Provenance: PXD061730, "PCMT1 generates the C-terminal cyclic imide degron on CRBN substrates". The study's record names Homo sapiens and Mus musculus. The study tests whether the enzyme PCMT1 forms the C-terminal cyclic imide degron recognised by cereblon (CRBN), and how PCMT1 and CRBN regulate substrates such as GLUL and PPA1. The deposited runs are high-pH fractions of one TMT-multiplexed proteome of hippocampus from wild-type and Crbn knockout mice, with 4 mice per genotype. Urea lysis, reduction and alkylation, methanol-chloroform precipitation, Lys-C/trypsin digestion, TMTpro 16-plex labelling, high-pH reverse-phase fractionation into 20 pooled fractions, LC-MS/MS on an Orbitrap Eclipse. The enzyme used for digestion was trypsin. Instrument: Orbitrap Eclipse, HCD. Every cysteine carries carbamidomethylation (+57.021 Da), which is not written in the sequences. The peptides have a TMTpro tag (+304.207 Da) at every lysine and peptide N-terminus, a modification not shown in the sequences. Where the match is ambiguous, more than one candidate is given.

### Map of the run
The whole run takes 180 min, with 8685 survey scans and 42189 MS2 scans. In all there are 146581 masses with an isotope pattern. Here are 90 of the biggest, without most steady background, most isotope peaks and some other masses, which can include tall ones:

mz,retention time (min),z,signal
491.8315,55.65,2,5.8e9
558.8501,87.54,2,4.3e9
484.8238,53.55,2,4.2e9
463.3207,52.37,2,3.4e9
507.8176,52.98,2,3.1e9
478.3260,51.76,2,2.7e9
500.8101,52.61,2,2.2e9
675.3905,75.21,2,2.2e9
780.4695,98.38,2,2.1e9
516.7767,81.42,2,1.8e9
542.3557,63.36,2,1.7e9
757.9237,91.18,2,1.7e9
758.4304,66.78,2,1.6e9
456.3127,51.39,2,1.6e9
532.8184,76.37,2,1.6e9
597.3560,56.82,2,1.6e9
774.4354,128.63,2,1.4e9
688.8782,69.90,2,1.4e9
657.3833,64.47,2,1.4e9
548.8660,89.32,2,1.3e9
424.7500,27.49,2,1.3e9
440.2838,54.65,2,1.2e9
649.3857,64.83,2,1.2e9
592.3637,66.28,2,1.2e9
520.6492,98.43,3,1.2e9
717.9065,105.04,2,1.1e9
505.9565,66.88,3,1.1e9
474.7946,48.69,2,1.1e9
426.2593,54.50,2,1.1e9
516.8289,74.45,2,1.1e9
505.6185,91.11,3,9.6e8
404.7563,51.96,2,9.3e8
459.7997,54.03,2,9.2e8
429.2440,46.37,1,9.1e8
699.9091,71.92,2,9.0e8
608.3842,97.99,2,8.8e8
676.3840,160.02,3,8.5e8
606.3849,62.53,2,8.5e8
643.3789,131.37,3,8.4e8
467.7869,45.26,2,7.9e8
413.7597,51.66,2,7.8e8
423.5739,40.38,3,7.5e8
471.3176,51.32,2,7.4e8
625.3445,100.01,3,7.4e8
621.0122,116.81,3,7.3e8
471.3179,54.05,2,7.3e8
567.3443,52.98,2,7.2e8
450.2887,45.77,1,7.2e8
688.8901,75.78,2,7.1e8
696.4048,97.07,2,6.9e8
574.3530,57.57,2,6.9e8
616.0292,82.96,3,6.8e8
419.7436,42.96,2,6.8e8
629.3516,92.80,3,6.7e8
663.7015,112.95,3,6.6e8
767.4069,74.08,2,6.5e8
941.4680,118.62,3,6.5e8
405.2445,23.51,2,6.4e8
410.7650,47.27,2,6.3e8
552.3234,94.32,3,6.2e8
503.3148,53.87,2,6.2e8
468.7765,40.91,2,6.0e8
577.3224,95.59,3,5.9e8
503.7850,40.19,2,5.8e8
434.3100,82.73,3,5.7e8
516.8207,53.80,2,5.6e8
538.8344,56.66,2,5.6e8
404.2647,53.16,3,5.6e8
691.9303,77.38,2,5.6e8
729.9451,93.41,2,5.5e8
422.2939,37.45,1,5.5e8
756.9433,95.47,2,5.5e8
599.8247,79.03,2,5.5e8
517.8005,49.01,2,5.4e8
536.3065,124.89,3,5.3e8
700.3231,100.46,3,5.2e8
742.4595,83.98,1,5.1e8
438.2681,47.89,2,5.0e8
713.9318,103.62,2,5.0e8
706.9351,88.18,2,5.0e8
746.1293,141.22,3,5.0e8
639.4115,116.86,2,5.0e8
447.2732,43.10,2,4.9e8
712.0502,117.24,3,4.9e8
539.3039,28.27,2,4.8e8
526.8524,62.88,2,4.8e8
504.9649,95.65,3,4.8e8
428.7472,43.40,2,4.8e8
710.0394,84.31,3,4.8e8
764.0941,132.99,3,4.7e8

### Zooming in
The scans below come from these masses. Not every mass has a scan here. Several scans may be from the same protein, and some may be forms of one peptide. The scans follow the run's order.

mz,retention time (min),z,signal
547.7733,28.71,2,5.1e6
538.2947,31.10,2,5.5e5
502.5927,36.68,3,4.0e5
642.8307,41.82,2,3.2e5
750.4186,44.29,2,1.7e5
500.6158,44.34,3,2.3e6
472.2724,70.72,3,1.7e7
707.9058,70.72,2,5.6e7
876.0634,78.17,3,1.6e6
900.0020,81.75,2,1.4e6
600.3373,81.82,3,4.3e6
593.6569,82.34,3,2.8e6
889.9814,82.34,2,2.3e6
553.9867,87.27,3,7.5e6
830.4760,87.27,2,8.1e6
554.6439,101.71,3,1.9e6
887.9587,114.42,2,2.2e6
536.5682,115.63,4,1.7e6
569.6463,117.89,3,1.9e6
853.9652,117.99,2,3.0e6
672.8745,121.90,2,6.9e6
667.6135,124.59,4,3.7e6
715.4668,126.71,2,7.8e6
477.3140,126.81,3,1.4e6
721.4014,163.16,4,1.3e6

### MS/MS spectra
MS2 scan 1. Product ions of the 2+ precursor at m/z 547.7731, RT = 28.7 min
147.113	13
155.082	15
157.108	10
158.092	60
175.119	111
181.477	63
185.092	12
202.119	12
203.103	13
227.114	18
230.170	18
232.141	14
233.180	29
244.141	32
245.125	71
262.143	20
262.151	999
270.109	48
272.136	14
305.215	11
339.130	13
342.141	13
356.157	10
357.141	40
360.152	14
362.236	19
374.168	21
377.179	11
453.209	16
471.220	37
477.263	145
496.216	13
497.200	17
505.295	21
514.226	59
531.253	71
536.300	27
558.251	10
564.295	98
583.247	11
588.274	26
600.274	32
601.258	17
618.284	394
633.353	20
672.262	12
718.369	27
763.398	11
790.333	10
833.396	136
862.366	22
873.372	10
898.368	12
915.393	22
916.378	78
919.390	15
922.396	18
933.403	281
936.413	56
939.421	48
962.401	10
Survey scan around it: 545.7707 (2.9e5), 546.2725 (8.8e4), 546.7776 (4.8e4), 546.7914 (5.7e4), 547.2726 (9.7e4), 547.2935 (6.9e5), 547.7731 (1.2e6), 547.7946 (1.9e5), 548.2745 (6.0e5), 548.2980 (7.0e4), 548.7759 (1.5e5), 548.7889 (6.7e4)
Proposed sequence: GDSPGDSR, 0.99
Source protein: Fibrinogen alpha chain (Fga, E9PV24)
Fragment ions:
mz,ion
155.082,internal PG
157.108,y1-H2O
158.092,y1-NH3
175.119,y1
185.092,internal SP
244.141,y2-H2O
245.125,y2-NH3
262.151,y2
270.109,internal PGD
305.215,tag ion
357.141,internal DSPG
360.152,y3-NH3
362.236,b1
377.179,y3
477.263,b2
514.226,y5-NH3
531.253,y5
536.300,a3
564.295,b3
600.274,y6-H2O
601.258,y6-NH3
618.284,y6
718.369,b5
833.396,b6

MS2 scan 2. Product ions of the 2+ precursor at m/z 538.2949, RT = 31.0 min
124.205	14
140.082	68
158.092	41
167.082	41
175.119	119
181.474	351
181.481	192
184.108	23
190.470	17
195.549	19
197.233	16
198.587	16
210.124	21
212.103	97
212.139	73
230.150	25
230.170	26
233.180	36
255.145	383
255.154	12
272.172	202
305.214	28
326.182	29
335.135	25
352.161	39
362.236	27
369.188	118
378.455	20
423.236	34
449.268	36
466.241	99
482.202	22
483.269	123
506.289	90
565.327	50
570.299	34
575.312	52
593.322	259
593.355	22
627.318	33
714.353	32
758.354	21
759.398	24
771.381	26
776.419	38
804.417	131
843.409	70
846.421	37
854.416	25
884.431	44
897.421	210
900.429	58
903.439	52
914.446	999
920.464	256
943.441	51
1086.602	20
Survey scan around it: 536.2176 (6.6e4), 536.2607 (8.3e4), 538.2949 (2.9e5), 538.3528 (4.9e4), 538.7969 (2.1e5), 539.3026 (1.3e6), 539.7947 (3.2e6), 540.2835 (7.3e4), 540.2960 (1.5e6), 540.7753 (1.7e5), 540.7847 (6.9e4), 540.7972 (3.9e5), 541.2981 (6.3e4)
Proposed sequence: GSGSPNPR, 0.99
Source protein: Methylenetetrahydrofolate reductase (NADPH) (Mthfr, Q9WU20)
Fragment ions:
mz,ion
158.092,y1-NH3
175.119,y1
255.145,y2-NH3
272.172,y2
305.214,tag ion
362.236,b1
369.188,y3-NH3
449.268,b2
466.241,y4-NH3
483.269,y4
506.289,b3
565.327,a4
570.299,y5
575.312,b4-H2O
593.322,b4
627.318,y6
714.353,y7
776.419,a6
804.417,b6

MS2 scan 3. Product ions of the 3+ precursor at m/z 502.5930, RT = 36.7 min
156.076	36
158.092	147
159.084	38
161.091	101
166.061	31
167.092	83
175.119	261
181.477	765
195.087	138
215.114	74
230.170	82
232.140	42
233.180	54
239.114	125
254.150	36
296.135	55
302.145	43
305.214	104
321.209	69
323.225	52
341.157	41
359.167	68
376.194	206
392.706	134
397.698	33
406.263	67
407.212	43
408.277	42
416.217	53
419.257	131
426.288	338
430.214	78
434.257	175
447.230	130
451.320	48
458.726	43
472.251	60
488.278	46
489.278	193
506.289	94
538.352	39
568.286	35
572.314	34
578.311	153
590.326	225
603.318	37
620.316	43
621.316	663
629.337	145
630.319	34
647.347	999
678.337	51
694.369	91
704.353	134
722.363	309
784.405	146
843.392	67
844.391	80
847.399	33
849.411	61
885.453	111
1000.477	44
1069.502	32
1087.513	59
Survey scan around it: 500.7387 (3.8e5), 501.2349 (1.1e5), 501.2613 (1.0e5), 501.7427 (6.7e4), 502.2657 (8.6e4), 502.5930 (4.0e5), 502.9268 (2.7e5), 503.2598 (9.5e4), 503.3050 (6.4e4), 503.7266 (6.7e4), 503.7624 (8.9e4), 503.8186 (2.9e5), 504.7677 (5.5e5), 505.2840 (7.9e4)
Proposed sequence: NSDTHGTLGSGR, 0.99
Source protein: Isoform 2 of MAP/microtubule affinity-regulating kinase 4 (Mark4, Q8CIP4-2) (or a close relative)
Fragment ions:
mz,ion
158.092,y1-NH3
167.092,internal HG-CO
175.119,y1
195.087,internal HG
215.114,y2-NH3
232.140,y2
239.114,internal TH
296.135,internal THG
302.145,y3-NH3
305.214,tag ion
359.167,y4-NH3
376.194,y4
392.706,y8++
419.257,b1
430.214,b5++
458.726,b6++
472.251,y5-NH3
488.278,b2-H2O
489.278,y5
506.289,b2
572.314,y6-H2O
590.326,y6
621.316,b3
629.337,y7-H2O
630.319,y7-NH3
647.347,y7
694.369,a4
704.353,b4-H2O
722.363,b4
784.405,y8
885.453,y9
1000.477,y10
1069.502,y11-H2O
1087.513,y11

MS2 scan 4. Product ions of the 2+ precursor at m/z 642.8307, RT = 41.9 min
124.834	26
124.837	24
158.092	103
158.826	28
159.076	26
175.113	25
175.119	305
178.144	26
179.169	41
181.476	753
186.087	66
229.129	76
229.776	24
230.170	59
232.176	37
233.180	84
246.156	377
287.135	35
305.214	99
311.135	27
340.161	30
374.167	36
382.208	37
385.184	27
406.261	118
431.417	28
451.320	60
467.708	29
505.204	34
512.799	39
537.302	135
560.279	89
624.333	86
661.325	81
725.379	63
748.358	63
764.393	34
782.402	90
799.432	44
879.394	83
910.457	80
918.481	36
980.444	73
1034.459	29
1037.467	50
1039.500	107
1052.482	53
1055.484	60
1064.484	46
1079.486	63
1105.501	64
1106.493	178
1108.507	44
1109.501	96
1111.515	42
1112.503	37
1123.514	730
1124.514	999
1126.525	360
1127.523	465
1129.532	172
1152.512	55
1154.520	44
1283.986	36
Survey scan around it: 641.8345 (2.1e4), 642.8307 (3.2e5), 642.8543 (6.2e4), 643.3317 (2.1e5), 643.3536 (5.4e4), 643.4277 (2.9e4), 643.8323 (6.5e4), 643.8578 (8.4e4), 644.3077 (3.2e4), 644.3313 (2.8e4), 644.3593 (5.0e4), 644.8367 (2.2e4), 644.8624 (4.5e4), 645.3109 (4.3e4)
Proposed sequence: TMSTGQEAR, 0.99
Source protein: Predicted gene 44596 (Gm44596, A0A0N4SVA0)
Fragment ions:
mz,ion
158.092,y1-NH3
175.119,y1
229.129,y2-NH3
246.156,y2
287.135,internal TGQ
305.214,tag ion
374.167,internal STGQ
406.261,b1
537.302,b2
560.279,y5
624.333,b3
661.325,y6
725.379,b4
748.358,y7
764.393,b5-H2O
782.402,b5
879.394,y8
910.457,b6
1039.500,b7

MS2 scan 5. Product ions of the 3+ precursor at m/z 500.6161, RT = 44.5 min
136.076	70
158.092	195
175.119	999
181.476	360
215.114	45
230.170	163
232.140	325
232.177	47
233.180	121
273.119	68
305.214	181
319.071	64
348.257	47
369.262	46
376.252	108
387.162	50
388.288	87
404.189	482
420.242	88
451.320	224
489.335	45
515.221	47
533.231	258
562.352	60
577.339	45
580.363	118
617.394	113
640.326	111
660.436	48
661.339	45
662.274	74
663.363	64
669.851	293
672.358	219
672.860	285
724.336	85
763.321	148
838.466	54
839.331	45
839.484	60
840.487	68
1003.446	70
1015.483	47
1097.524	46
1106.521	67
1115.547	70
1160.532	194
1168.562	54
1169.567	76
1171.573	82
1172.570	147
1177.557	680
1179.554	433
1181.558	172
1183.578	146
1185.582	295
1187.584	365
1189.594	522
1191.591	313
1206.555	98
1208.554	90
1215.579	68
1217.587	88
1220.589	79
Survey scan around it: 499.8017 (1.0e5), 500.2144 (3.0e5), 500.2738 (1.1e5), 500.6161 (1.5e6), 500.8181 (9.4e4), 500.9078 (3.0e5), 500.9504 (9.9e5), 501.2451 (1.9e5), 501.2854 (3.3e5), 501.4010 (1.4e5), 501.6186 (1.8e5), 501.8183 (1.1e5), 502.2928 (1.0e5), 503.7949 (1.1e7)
Proposed sequence: KTEEGGDR, 0.99
Source protein: Isoform 2 of MAP/microtubule affinity-regulating kinase 4 (Mark4, Q8CIP4-2) (or a close relative)
Fragment ions:
mz,ion
158.092,y1-NH3
175.119,y1
273.119,y2-NH3
305.214,tag ion
369.262,b1++
387.162,y4-NH3
404.189,y4
515.221,y5-H2O
533.231,y5
577.339,b5++
662.274,y6
663.363,b7++
763.321,y7

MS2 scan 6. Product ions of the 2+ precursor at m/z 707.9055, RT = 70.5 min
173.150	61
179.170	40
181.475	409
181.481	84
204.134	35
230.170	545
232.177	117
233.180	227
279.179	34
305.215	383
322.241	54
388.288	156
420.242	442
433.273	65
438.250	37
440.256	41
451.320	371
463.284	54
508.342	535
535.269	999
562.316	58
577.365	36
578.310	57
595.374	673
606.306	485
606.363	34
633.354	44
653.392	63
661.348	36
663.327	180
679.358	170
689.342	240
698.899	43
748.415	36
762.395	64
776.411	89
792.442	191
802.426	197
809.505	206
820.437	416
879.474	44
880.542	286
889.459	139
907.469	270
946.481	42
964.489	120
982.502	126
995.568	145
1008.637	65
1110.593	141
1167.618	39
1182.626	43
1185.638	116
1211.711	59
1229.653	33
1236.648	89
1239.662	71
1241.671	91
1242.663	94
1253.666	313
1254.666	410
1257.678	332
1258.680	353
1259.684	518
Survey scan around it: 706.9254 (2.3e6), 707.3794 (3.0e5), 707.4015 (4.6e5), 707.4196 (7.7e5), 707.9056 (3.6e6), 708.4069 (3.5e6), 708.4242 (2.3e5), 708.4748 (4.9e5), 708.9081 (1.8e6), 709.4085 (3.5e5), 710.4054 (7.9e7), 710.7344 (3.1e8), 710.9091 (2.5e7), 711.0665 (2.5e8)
Proposed sequence: DDATLSGK, 0.99
Source protein: 28 kDa heat- and acid-stable phosphoprotein (Pdap1, Q3UHX2)
Fragment ions:
mz,ion
305.215,tag ion
420.242,b1
451.320,y1
508.342,y2
535.269,b2
577.365,y3-H2O
578.310,a3
595.374,y3
606.306,b3
689.342,b4-H2O
698.899,precursor-H2O++
792.442,a5
802.426,b5-H2O
809.505,y5
820.437,b5
879.474,a6
880.542,y6
889.459,b6-H2O
907.469,b6
946.481,b7-H2O
964.489,b7
995.568,y7

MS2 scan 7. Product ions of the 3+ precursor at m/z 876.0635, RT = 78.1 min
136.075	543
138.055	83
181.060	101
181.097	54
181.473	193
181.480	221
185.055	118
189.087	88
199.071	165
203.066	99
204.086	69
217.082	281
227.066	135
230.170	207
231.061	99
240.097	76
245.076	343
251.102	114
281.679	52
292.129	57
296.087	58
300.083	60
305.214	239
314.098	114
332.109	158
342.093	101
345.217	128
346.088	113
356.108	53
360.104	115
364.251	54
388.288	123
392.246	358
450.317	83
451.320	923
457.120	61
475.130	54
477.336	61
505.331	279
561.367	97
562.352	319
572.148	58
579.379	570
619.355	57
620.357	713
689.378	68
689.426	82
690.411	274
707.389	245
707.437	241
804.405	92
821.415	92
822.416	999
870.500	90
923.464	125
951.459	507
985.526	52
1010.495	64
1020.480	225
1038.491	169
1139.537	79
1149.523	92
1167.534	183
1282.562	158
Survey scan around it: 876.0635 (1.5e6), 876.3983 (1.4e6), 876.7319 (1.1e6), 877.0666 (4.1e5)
Proposed sequence: SLDSDESEDEDDDYQQK, 0.99
Source protein: 28 kDa heat- and acid-stable phosphoprotein (Pdap1, Q3UHX2)
Fragment ions:
mz,ion
136.075,Imm-Y
185.055,internal DS-H2O
189.087,internal ES-CO
199.071,internal ES-H2O
203.066,internal DS
217.082,internal ES
227.066,internal DE-H2O
231.061,internal DD
245.076,internal DE
281.679,y2-NH3++
292.129,internal YQ
305.214,tag ion
314.098,internal SDE-H2O
332.109,internal SDE
342.093,internal DED-H2O
346.088,internal DDD
360.104,internal DED
364.251,a1
392.246,b1
451.320,y1
475.130,internal DEDD
477.336,a2
505.331,b2
561.367,y2-H2O
562.352,y2-NH3
579.379,y2
620.357,b3
689.378,b4-H2O
689.426,y3-H2O
690.411,y3-NH3
707.389,b4
707.437,y3
804.405,b5-H2O
822.416,b5
870.500,y4
923.464,a6
951.459,b6
985.526,y5
1010.495,a7
1020.480,b7-H2O
1038.491,b7
1139.537,a8
1149.523,b8-H2O
1167.534,b8
1282.562,b9

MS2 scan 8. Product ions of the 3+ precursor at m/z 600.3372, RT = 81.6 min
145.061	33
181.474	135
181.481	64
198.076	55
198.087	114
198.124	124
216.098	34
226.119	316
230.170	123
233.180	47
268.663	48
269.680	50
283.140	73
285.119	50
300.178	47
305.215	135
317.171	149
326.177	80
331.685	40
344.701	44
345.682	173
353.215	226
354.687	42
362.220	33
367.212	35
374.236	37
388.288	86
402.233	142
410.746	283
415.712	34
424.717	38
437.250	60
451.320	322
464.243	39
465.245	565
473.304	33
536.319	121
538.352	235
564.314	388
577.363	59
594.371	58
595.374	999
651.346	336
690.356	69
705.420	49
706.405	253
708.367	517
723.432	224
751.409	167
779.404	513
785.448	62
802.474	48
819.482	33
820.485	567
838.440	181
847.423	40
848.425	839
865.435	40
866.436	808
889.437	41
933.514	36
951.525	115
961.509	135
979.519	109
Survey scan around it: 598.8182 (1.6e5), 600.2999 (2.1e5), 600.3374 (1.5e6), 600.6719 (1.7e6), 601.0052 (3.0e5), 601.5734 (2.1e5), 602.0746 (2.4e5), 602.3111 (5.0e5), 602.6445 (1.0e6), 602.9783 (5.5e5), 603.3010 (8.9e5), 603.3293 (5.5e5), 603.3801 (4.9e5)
Proposed sequence: CVSGASLPQGSK, 0.99
Source protein: Isoform 2 of MAP/microtubule affinity-regulating kinase 4 (Mark4, Q8CIP4-2) (or a close relative)
Fragment ions:
mz,ion
145.061,internal SG
198.087,internal SGA-H2O
198.124,internal PQ-CO
216.098,internal SGA
226.119,internal PQ
269.680,y2++
283.140,internal PQG
305.215,tag ion
353.215,y4-H2O++
362.220,y4++
402.233,y5-NH3++
410.746,y5++
437.250,a1
451.320,y1
465.245,b1
536.319,a2
538.352,y2
564.314,b2
577.363,y3-H2O
595.374,y3
651.346,b3
690.356,b4-H2O
705.420,y4-H2O
706.405,y4-NH3
708.367,b4
723.432,y4
751.409,a5
779.404,b5
802.474,y5-H2O
820.485,y5
838.440,a6
848.425,b6-H2O
866.436,b6
951.525,a7
961.509,b7-H2O
979.519,b7

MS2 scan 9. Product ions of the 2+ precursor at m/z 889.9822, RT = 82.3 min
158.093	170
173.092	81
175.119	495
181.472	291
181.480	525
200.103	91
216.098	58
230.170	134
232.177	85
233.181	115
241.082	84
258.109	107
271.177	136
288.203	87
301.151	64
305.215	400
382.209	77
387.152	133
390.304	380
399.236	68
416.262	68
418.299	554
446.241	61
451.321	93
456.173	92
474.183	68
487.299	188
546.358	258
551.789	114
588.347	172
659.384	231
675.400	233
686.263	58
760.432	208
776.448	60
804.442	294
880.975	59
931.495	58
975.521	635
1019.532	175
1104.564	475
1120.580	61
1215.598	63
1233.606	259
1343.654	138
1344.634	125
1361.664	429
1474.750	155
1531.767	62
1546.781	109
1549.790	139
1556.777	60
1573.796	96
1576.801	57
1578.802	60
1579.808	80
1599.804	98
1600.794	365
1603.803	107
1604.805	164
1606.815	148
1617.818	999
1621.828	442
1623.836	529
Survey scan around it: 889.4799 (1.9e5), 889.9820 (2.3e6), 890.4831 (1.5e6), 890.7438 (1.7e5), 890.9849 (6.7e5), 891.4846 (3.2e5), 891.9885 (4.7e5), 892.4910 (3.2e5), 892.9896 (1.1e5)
Proposed sequence: LQEESQTATAQLR, 0.99
Source protein: Signal-induced proliferation-associated 1-like protein 2 (Sipa1l2, Q80TE4)
Fragment ions:
mz,ion
158.093,y1-NH3
173.092,internal TA
175.119,y1
200.103,internal AQ
216.098,internal SQ
258.109,internal QE
271.177,y2-NH3
288.203,y2
301.151,internal QTA
305.215,tag ion
387.152,internal QEE
390.304,a1
399.236,y3-NH3
416.262,y3
418.299,b1
474.183,internal QEES
487.299,y4
546.358,b2
588.347,y5
659.384,y6
675.400,b3
760.432,y7
776.448,a4
804.442,b4
880.975,precursor-H2O++
975.521,y9
1019.532,b6
1104.564,y10
1120.580,b7
1215.598,y11-H2O
1233.606,y11
1343.654,y12-H2O
1344.634,y12-NH3
1361.664,y12

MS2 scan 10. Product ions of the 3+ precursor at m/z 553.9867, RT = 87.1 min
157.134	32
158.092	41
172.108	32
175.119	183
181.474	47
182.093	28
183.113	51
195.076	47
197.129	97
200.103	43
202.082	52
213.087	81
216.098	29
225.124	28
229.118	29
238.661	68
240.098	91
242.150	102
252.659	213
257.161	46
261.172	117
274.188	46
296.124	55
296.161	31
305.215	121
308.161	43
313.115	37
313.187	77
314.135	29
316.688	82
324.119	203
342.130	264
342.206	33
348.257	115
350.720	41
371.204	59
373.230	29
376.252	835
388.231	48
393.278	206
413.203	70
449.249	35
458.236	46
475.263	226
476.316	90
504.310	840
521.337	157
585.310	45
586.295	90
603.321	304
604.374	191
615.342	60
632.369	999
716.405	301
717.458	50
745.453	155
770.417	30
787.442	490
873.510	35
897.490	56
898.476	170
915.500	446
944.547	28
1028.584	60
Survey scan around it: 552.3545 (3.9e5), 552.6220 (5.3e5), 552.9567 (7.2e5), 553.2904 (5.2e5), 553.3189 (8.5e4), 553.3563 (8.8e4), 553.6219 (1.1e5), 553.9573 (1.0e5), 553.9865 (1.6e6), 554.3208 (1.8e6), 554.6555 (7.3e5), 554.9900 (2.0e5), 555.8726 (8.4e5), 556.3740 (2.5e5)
Proposed sequence: AQQIQALQSNVR, 0.99
Source protein: Fibrinogen alpha chain (Fga, E9PV24)
Fragment ions:
mz,ion
158.092,y1-NH3
172.108,internal QA-CO
175.119,y1
200.103,internal QA
202.082,internal SN
216.098,internal QS
242.150,internal QI
257.161,y2-NH3
274.188,y2
305.215,tag ion
313.187,internal IQA
348.257,a1
371.204,y3-NH3
376.252,b1
388.231,y3
449.249,y8-H2O++
458.236,y4-NH3
475.263,y4
476.316,a2
504.310,b2
585.310,y5-H2O
586.295,y5-NH3
603.321,y5
604.374,a3
615.342,b3-NH3
632.369,b3
716.405,y6
717.458,a4
745.453,b4
770.417,y7-NH3
787.442,y7
873.510,b5
897.490,y8-H2O
898.476,y8-NH3
915.500,y8
944.547,b6
1028.584,y9

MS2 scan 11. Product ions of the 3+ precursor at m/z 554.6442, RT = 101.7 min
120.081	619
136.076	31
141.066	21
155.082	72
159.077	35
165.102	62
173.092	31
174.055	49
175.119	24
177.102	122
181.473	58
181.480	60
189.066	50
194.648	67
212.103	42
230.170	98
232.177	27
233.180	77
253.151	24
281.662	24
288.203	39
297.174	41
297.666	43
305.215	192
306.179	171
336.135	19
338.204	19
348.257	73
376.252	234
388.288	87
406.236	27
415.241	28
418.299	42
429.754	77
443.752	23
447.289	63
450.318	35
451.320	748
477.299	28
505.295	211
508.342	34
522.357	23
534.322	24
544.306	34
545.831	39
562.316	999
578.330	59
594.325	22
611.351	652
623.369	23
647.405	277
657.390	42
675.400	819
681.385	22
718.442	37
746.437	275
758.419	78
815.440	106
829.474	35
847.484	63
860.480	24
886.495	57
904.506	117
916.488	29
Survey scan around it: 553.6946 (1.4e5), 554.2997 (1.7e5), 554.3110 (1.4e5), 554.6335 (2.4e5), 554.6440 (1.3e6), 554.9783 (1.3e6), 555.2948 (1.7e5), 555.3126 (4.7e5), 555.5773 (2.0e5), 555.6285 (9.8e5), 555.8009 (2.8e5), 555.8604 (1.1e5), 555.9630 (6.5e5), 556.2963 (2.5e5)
Proposed sequence: AEGLATGFCK, 0.99
Source protein: Elongator complex protein 6 (Elp6, Q8BK75)
Fragment ions:
mz,ion
120.081,Imm-F
141.066,internal TG-H2O
155.082,internal AT-H2O
159.077,internal TG
173.092,internal AT
297.666,y2-NH3++
305.215,tag ion
306.179,y2++
348.257,a1
376.252,b1
451.320,y1
477.299,a2
505.295,b2
534.322,a3
544.306,b3-H2O
562.316,b3
594.325,y2-NH3
611.351,y2
647.405,a4
657.390,b4-H2O
675.400,b4
718.442,a5
746.437,b5
758.419,y3
815.440,y4
829.474,b6-H2O
847.484,b6
886.495,b7-H2O
904.506,b7
916.488,y5

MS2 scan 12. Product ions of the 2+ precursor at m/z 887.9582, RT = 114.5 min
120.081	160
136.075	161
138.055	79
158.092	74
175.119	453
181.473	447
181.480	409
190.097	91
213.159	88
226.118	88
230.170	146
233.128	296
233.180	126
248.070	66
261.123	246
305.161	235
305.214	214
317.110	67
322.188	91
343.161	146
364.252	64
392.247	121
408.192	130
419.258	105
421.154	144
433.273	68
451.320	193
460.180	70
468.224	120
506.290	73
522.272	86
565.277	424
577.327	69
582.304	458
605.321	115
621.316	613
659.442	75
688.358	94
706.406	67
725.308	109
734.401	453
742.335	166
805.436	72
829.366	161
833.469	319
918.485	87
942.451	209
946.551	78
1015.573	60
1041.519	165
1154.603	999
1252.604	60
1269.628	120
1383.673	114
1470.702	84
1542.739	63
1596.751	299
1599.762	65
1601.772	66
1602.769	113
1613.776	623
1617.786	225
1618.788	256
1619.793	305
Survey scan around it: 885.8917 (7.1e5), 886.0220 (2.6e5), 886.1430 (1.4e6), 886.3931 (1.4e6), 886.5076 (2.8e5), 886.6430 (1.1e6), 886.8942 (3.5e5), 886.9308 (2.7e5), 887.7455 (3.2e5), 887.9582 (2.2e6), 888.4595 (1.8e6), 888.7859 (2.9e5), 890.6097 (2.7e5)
Proposed sequence: SNDLVLSCPYFR, 0.99
Source protein: Signal-induced proliferation-associated 1-like protein 2 (Sipa1l2, Q80TE4)
Fragment ions:
mz,ion
120.081,Imm-F
136.075,Imm-Y
158.092,y1-NH3
175.119,y1
213.159,internal LV
233.128,internal PY-CO
248.070,internal SC
261.123,internal PY
305.161,y2-NH3
305.214,tag ion
322.188,y2
343.161,internal NDL
364.252,a1
392.247,b1
408.192,internal PYF
421.154,internal CPY
468.224,y3-NH3
506.290,b2
565.277,y4-NH3
582.304,y4
621.316,b3
706.406,a4
725.308,y5-NH3
734.401,b4
742.335,y5
829.366,y6
833.469,b5
942.451,y7
946.551,b6
1015.573,b7-H2O
1041.519,y8
1154.603,y9
1252.604,y10-NH3
1269.628,y10
1383.673,y11

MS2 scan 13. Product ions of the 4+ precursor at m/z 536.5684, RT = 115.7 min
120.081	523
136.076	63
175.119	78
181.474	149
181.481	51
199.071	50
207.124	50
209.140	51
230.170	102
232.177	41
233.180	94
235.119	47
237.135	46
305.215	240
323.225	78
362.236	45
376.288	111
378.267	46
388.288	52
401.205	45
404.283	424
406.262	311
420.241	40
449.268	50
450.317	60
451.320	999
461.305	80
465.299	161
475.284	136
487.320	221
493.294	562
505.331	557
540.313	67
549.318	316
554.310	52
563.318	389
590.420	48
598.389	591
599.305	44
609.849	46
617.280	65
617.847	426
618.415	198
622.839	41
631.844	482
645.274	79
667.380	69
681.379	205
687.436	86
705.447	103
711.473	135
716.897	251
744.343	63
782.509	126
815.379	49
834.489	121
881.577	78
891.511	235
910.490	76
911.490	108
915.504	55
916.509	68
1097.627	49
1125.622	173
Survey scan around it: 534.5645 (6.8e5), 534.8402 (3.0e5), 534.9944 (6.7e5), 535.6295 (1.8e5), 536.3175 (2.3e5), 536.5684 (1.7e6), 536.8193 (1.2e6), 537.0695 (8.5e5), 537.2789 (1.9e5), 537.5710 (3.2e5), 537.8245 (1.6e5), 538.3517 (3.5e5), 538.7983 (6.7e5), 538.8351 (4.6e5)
Proposed sequence: VTLSEGPHHVALFK, 0.99
Source protein: Dynamin-like GTPase OPA1, mitochondrial (Opa1, P58281)
Fragment ions:
mz,ion
120.081,Imm-F
207.124,internal PH-CO
209.140,internal HV-CO
235.119,internal PH
237.135,internal HV
305.215,tag ion
376.288,a1
404.283,b1
451.320,y1
487.320,b2-H2O
505.331,b2
554.310,b8-H2O++
563.318,b8++
590.420,a3
598.389,y2
618.415,b3
622.839,b9-H2O++
631.844,b9++
681.379,b10++
687.436,b4-H2O
705.447,b4
711.473,y3
716.897,b11++
782.509,y4
834.489,b5
881.577,y5
891.511,b6
1097.627,a8
1125.622,b8

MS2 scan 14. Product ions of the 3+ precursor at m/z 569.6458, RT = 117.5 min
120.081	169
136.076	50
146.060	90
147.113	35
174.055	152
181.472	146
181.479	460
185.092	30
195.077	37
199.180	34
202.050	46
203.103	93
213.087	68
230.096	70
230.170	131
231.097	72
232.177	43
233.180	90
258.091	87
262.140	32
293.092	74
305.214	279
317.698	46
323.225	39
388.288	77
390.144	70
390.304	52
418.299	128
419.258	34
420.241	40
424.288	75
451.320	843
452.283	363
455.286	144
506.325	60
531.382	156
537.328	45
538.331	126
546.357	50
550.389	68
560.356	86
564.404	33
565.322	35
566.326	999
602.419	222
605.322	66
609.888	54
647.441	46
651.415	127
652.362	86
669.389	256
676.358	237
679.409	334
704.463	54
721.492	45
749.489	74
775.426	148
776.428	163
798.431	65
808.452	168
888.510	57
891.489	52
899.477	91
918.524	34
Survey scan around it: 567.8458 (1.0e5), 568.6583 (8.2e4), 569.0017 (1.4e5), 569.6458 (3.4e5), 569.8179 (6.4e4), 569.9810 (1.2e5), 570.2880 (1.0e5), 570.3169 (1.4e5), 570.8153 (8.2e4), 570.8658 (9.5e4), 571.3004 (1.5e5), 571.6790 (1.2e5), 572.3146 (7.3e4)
Proposed sequence: FNLETEW[Dioxidation]K, 0.90
Source protein: Dynamin-like GTPase OPA1, mitochondrial (Opa1, P58281)
Fragment ions:
mz,ion
120.081,Imm-F
203.103,internal ET-CO
213.087,internal ET-H2O
231.097,internal ET
305.214,tag ion
424.288,a1
451.320,y1
452.283,b1
538.331,a2
566.326,b2
651.415,a3
652.362,y2-NH3
669.389,y2
679.409,b3
798.431,y3
808.452,b4
891.489,b5-H2O
899.477,y4

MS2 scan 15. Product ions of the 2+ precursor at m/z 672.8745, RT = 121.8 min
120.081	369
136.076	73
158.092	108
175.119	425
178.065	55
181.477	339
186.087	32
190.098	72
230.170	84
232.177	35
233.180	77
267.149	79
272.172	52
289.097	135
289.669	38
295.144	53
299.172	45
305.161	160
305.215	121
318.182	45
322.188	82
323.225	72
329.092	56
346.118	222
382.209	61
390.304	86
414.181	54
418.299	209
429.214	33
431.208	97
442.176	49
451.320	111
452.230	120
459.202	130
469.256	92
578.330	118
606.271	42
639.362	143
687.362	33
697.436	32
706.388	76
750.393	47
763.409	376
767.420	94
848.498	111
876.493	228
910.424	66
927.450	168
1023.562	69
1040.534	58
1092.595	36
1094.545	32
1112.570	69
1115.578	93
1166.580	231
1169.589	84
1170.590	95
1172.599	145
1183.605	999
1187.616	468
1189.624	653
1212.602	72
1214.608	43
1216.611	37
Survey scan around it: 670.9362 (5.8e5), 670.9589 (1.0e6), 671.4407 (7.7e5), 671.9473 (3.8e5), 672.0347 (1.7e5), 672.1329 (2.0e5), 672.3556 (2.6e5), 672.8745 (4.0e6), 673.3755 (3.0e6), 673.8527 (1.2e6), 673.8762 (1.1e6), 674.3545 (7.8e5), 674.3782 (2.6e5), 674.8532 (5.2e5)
Proposed sequence: LCQGLFFR, 0.99
Source protein: Hypoxia up-regulated protein 1 (Hyou1, Q9JKR6)
Fragment ions:
mz,ion
120.081,Imm-F
158.092,y1-NH3
175.119,y1
299.172,internal QGL
305.161,y2-NH3
305.215,tag ion
318.182,internal GLF
322.188,y2
346.118,internal CQG
390.304,a1
418.299,b1
452.230,y3-NH3
459.202,internal CQGL
469.256,y3
578.330,b2
639.362,y5
706.388,b3
750.393,y6-NH3
763.409,b4
767.420,y6
848.498,a5
876.493,b5
910.424,y7-NH3
927.450,y7
1023.562,b6

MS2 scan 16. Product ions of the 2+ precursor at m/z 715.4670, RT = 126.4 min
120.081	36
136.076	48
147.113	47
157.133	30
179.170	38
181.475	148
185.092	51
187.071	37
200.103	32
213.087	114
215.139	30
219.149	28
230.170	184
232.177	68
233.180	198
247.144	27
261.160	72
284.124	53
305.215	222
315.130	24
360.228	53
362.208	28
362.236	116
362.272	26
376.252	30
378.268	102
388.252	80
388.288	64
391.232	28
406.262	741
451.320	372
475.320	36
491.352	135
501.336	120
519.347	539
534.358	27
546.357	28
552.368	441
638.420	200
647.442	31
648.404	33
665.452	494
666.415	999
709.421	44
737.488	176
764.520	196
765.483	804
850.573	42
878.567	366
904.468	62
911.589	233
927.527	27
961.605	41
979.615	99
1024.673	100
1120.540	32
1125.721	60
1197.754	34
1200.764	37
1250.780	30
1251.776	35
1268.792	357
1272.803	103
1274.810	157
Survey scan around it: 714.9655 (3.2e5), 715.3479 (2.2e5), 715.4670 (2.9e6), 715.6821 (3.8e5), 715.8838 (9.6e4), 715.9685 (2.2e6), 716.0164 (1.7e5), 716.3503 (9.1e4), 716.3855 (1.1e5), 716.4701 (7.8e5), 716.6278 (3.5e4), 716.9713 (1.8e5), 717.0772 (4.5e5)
Proposed sequence: TIFVLTK, 0.99
Source protein: Dynamin-like GTPase OPA1, mitochondrial (Opa1, P58281) (or a close relative)
Fragment ions:
mz,ion
120.081,Imm-F
215.139,internal LT
219.149,internal FV-CO
247.144,internal FV
261.160,internal IF
305.215,tag ion
360.228,internal IFV
378.268,a1
406.262,b1
451.320,y1
491.352,a2
501.336,b2-H2O
519.347,b2
534.358,y2-H2O
552.368,y2
638.420,a3
647.442,y3-H2O
648.404,b3-H2O
665.452,y3
666.415,b3
737.488,a4
764.520,y4
765.483,b4
850.573,a5
878.567,b5
911.589,y5
961.605,b6-H2O
979.615,b6
1024.673,y6

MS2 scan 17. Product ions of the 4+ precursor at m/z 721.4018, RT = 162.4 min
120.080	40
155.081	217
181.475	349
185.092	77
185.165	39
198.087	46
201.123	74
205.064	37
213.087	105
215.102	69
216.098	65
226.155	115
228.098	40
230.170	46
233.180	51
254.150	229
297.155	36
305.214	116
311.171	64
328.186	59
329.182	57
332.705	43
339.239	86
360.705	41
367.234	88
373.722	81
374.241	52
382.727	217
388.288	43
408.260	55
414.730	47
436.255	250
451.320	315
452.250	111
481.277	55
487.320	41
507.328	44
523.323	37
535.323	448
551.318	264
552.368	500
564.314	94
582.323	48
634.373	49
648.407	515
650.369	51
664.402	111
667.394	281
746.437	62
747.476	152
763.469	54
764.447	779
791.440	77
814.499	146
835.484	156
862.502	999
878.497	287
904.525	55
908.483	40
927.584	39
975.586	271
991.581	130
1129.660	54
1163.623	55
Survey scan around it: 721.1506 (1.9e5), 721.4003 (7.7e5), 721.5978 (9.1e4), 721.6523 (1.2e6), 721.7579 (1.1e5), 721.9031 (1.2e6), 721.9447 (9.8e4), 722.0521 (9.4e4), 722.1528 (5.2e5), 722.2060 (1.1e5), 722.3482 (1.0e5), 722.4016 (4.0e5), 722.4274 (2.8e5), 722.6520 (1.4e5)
Proposed sequence: MVLVDLPGVINTVTSGM[Oxidation]APDTK, 0.99
Source protein: Dynamin-like GTPase OPA1, mitochondrial (Opa1, P58281)
Fragment ions:
mz,ion
155.081,internal PG
185.092,internal PD-CO
198.087,internal NT-H2O
201.123,internal TV
205.064,internal GM[Oxidation]
213.087,internal PD
215.102,internal VD
216.098,internal NT
254.150,internal PGV
305.214,tag ion
311.171,internal INT-H2O
328.186,internal LVD
329.182,internal INT
367.234,internal LPGV
373.722,y4-H2O++
382.727,y4++
408.260,a1
436.255,b1
451.320,y1
481.277,internal PGVIN
507.328,a2
535.323,b2
552.368,y2
582.323,internal PGVINT
648.407,b3
650.369,y3-NH3
667.394,y3
746.437,y4-H2O
747.476,b4
764.447,y4
835.484,y5
862.502,b5
975.586,b6
1129.660,b8
1163.623,y9-CH4SO

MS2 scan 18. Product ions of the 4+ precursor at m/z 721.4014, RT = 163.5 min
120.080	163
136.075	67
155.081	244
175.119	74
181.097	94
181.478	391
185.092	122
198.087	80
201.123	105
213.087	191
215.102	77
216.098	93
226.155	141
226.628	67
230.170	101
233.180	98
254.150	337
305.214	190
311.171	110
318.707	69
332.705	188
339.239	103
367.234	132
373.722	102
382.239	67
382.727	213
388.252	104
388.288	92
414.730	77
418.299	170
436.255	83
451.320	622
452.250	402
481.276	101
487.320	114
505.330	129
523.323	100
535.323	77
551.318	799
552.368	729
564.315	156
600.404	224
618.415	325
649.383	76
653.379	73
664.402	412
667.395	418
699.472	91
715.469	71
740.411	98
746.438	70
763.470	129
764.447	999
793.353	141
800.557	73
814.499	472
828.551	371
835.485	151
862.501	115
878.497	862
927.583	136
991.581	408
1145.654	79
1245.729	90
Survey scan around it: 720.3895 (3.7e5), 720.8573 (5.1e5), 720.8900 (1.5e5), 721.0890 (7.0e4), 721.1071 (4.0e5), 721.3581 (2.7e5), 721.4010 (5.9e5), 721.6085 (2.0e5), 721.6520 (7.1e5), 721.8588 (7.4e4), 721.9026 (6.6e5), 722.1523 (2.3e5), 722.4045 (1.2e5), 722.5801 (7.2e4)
Same precursor as scan 17. A modification may sit on another residue here, which would move the fragments between the two sites. Shared peaks include scan 17's y1, y2, y3, y4, y4++ and y5.
Proposed sequence: M[Oxidation]VLVDLPGVINTVTSGMAPDTK, 0.99
Source protein: Dynamin-like GTPase OPA1, mitochondrial (Opa1, P58281)
Fragment ions:
mz,ion
155.081,internal PG
185.092,internal PD-CO
198.087,internal NT-H2O
201.123,internal TV
213.087,internal PD
215.102,internal VD
216.098,internal NT
254.150,internal PGV
305.214,tag ion
367.234,internal LPGV
373.722,y4-H2O++
382.727,y4++
451.320,y1
452.250,b1
481.276,internal PGVIN
487.320,b2-CH4SO
523.323,a2
551.318,b2
552.368,y2
600.404,b3-CH4SO
649.383,y3-H2O
664.402,b3
667.395,y3
699.472,b4-CH4SO
746.438,y4-H2O
763.470,b4
764.447,y4
814.499,b5-CH4SO
835.485,y5
878.497,b5
927.583,b6-CH4SO
991.581,b6
1145.654,b8

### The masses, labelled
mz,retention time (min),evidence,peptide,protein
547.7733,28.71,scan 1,GDSPGDSR,Fga
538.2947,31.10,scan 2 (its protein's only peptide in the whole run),GSGSPNPR,Mthfr (rests on one peptide)
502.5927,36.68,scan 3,NSDTHGTLGSGR,Mark4 (or a close relative)
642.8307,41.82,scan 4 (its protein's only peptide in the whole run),TMSTGQEAR,Predicted gene 44596 (A0A0N4SVA0) (rests on one peptide)
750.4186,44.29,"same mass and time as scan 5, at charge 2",KTEEGGDR,Mark4 (or a close relative)
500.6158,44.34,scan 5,KTEEGGDR,Mark4 (or a close relative)
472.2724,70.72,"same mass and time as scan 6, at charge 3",DDATLSGK,Pdap1
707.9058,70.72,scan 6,DDATLSGK,Pdap1
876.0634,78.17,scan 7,SLDSDESEDEDDDYQQK,Pdap1
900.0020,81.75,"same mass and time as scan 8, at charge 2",CVSGASLPQGSK,Mark4 (or a close relative)
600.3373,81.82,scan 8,CVSGASLPQGSK,Mark4 (or a close relative)
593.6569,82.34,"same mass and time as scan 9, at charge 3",LQEESQTATAQLR,Sipa1l2
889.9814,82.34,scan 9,LQEESQTATAQLR,Sipa1l2
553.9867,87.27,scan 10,AQQIQALQSNVR,Fga
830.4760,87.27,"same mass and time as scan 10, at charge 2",AQQIQALQSNVR,Fga
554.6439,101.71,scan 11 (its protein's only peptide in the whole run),AEGLATGFCK,Elp6 (rests on one peptide)
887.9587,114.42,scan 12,SNDLVLSCPYFR,Sipa1l2
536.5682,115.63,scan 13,VTLSEGPHHVALFK,Opa1
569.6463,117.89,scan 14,FNLETEW[Dioxidation]K,Opa1
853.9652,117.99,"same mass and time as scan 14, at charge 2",FNLETEW[Dioxidation]K,Opa1
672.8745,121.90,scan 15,LCQGLFFR,Hyou1
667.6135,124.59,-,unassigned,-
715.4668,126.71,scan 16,TIFVLTK,Opa1 (or a close relative)
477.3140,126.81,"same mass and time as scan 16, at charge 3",TIFVLTK,Opa1 (or a close relative)
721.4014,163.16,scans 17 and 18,M[Oxidation]VLVDLPGVINTVTSGMAPDTK,Opa1

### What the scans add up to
- Scans 1 and 10: 2 peptides of Fibrinogen alpha chain (Fga, E9PV24). These scans cover residues 150-161 and 273-280 of its 789 residues.
- Scans 3, 5 and 8: 3 peptides of Isoform 2 of MAP/microtubule affinity-regulating kinase 4 (Mark4, Q8CIP4-2). These scans cover residues 14-25, 370-377 and 640-651 of its 688 residues. Each could also come from a close relative.
- Scans 6 and 7: 2 peptides of 28 kDa heat- and acid-stable phosphoprotein (Pdap1, Q3UHX2). These scans cover residues 57-73 and 165-172 of its 181 residues.
- Scans 9 and 12: 2 peptides of Signal-induced proliferation-associated 1-like protein 2 (Sipa1l2, Q80TE4). These scans cover residues 403-414 and 1696-1708 of its 1722 residues.
- Scans 13, 14, 16, 17 and 18: 4 peptides of Dynamin-like GTPase OPA1, mitochondrial (Opa1, P58281). These scans cover residues 329-342, 394-415, 462-468 and 572-579 of its 960 residues. 1 of the peptides could also come from a close relative.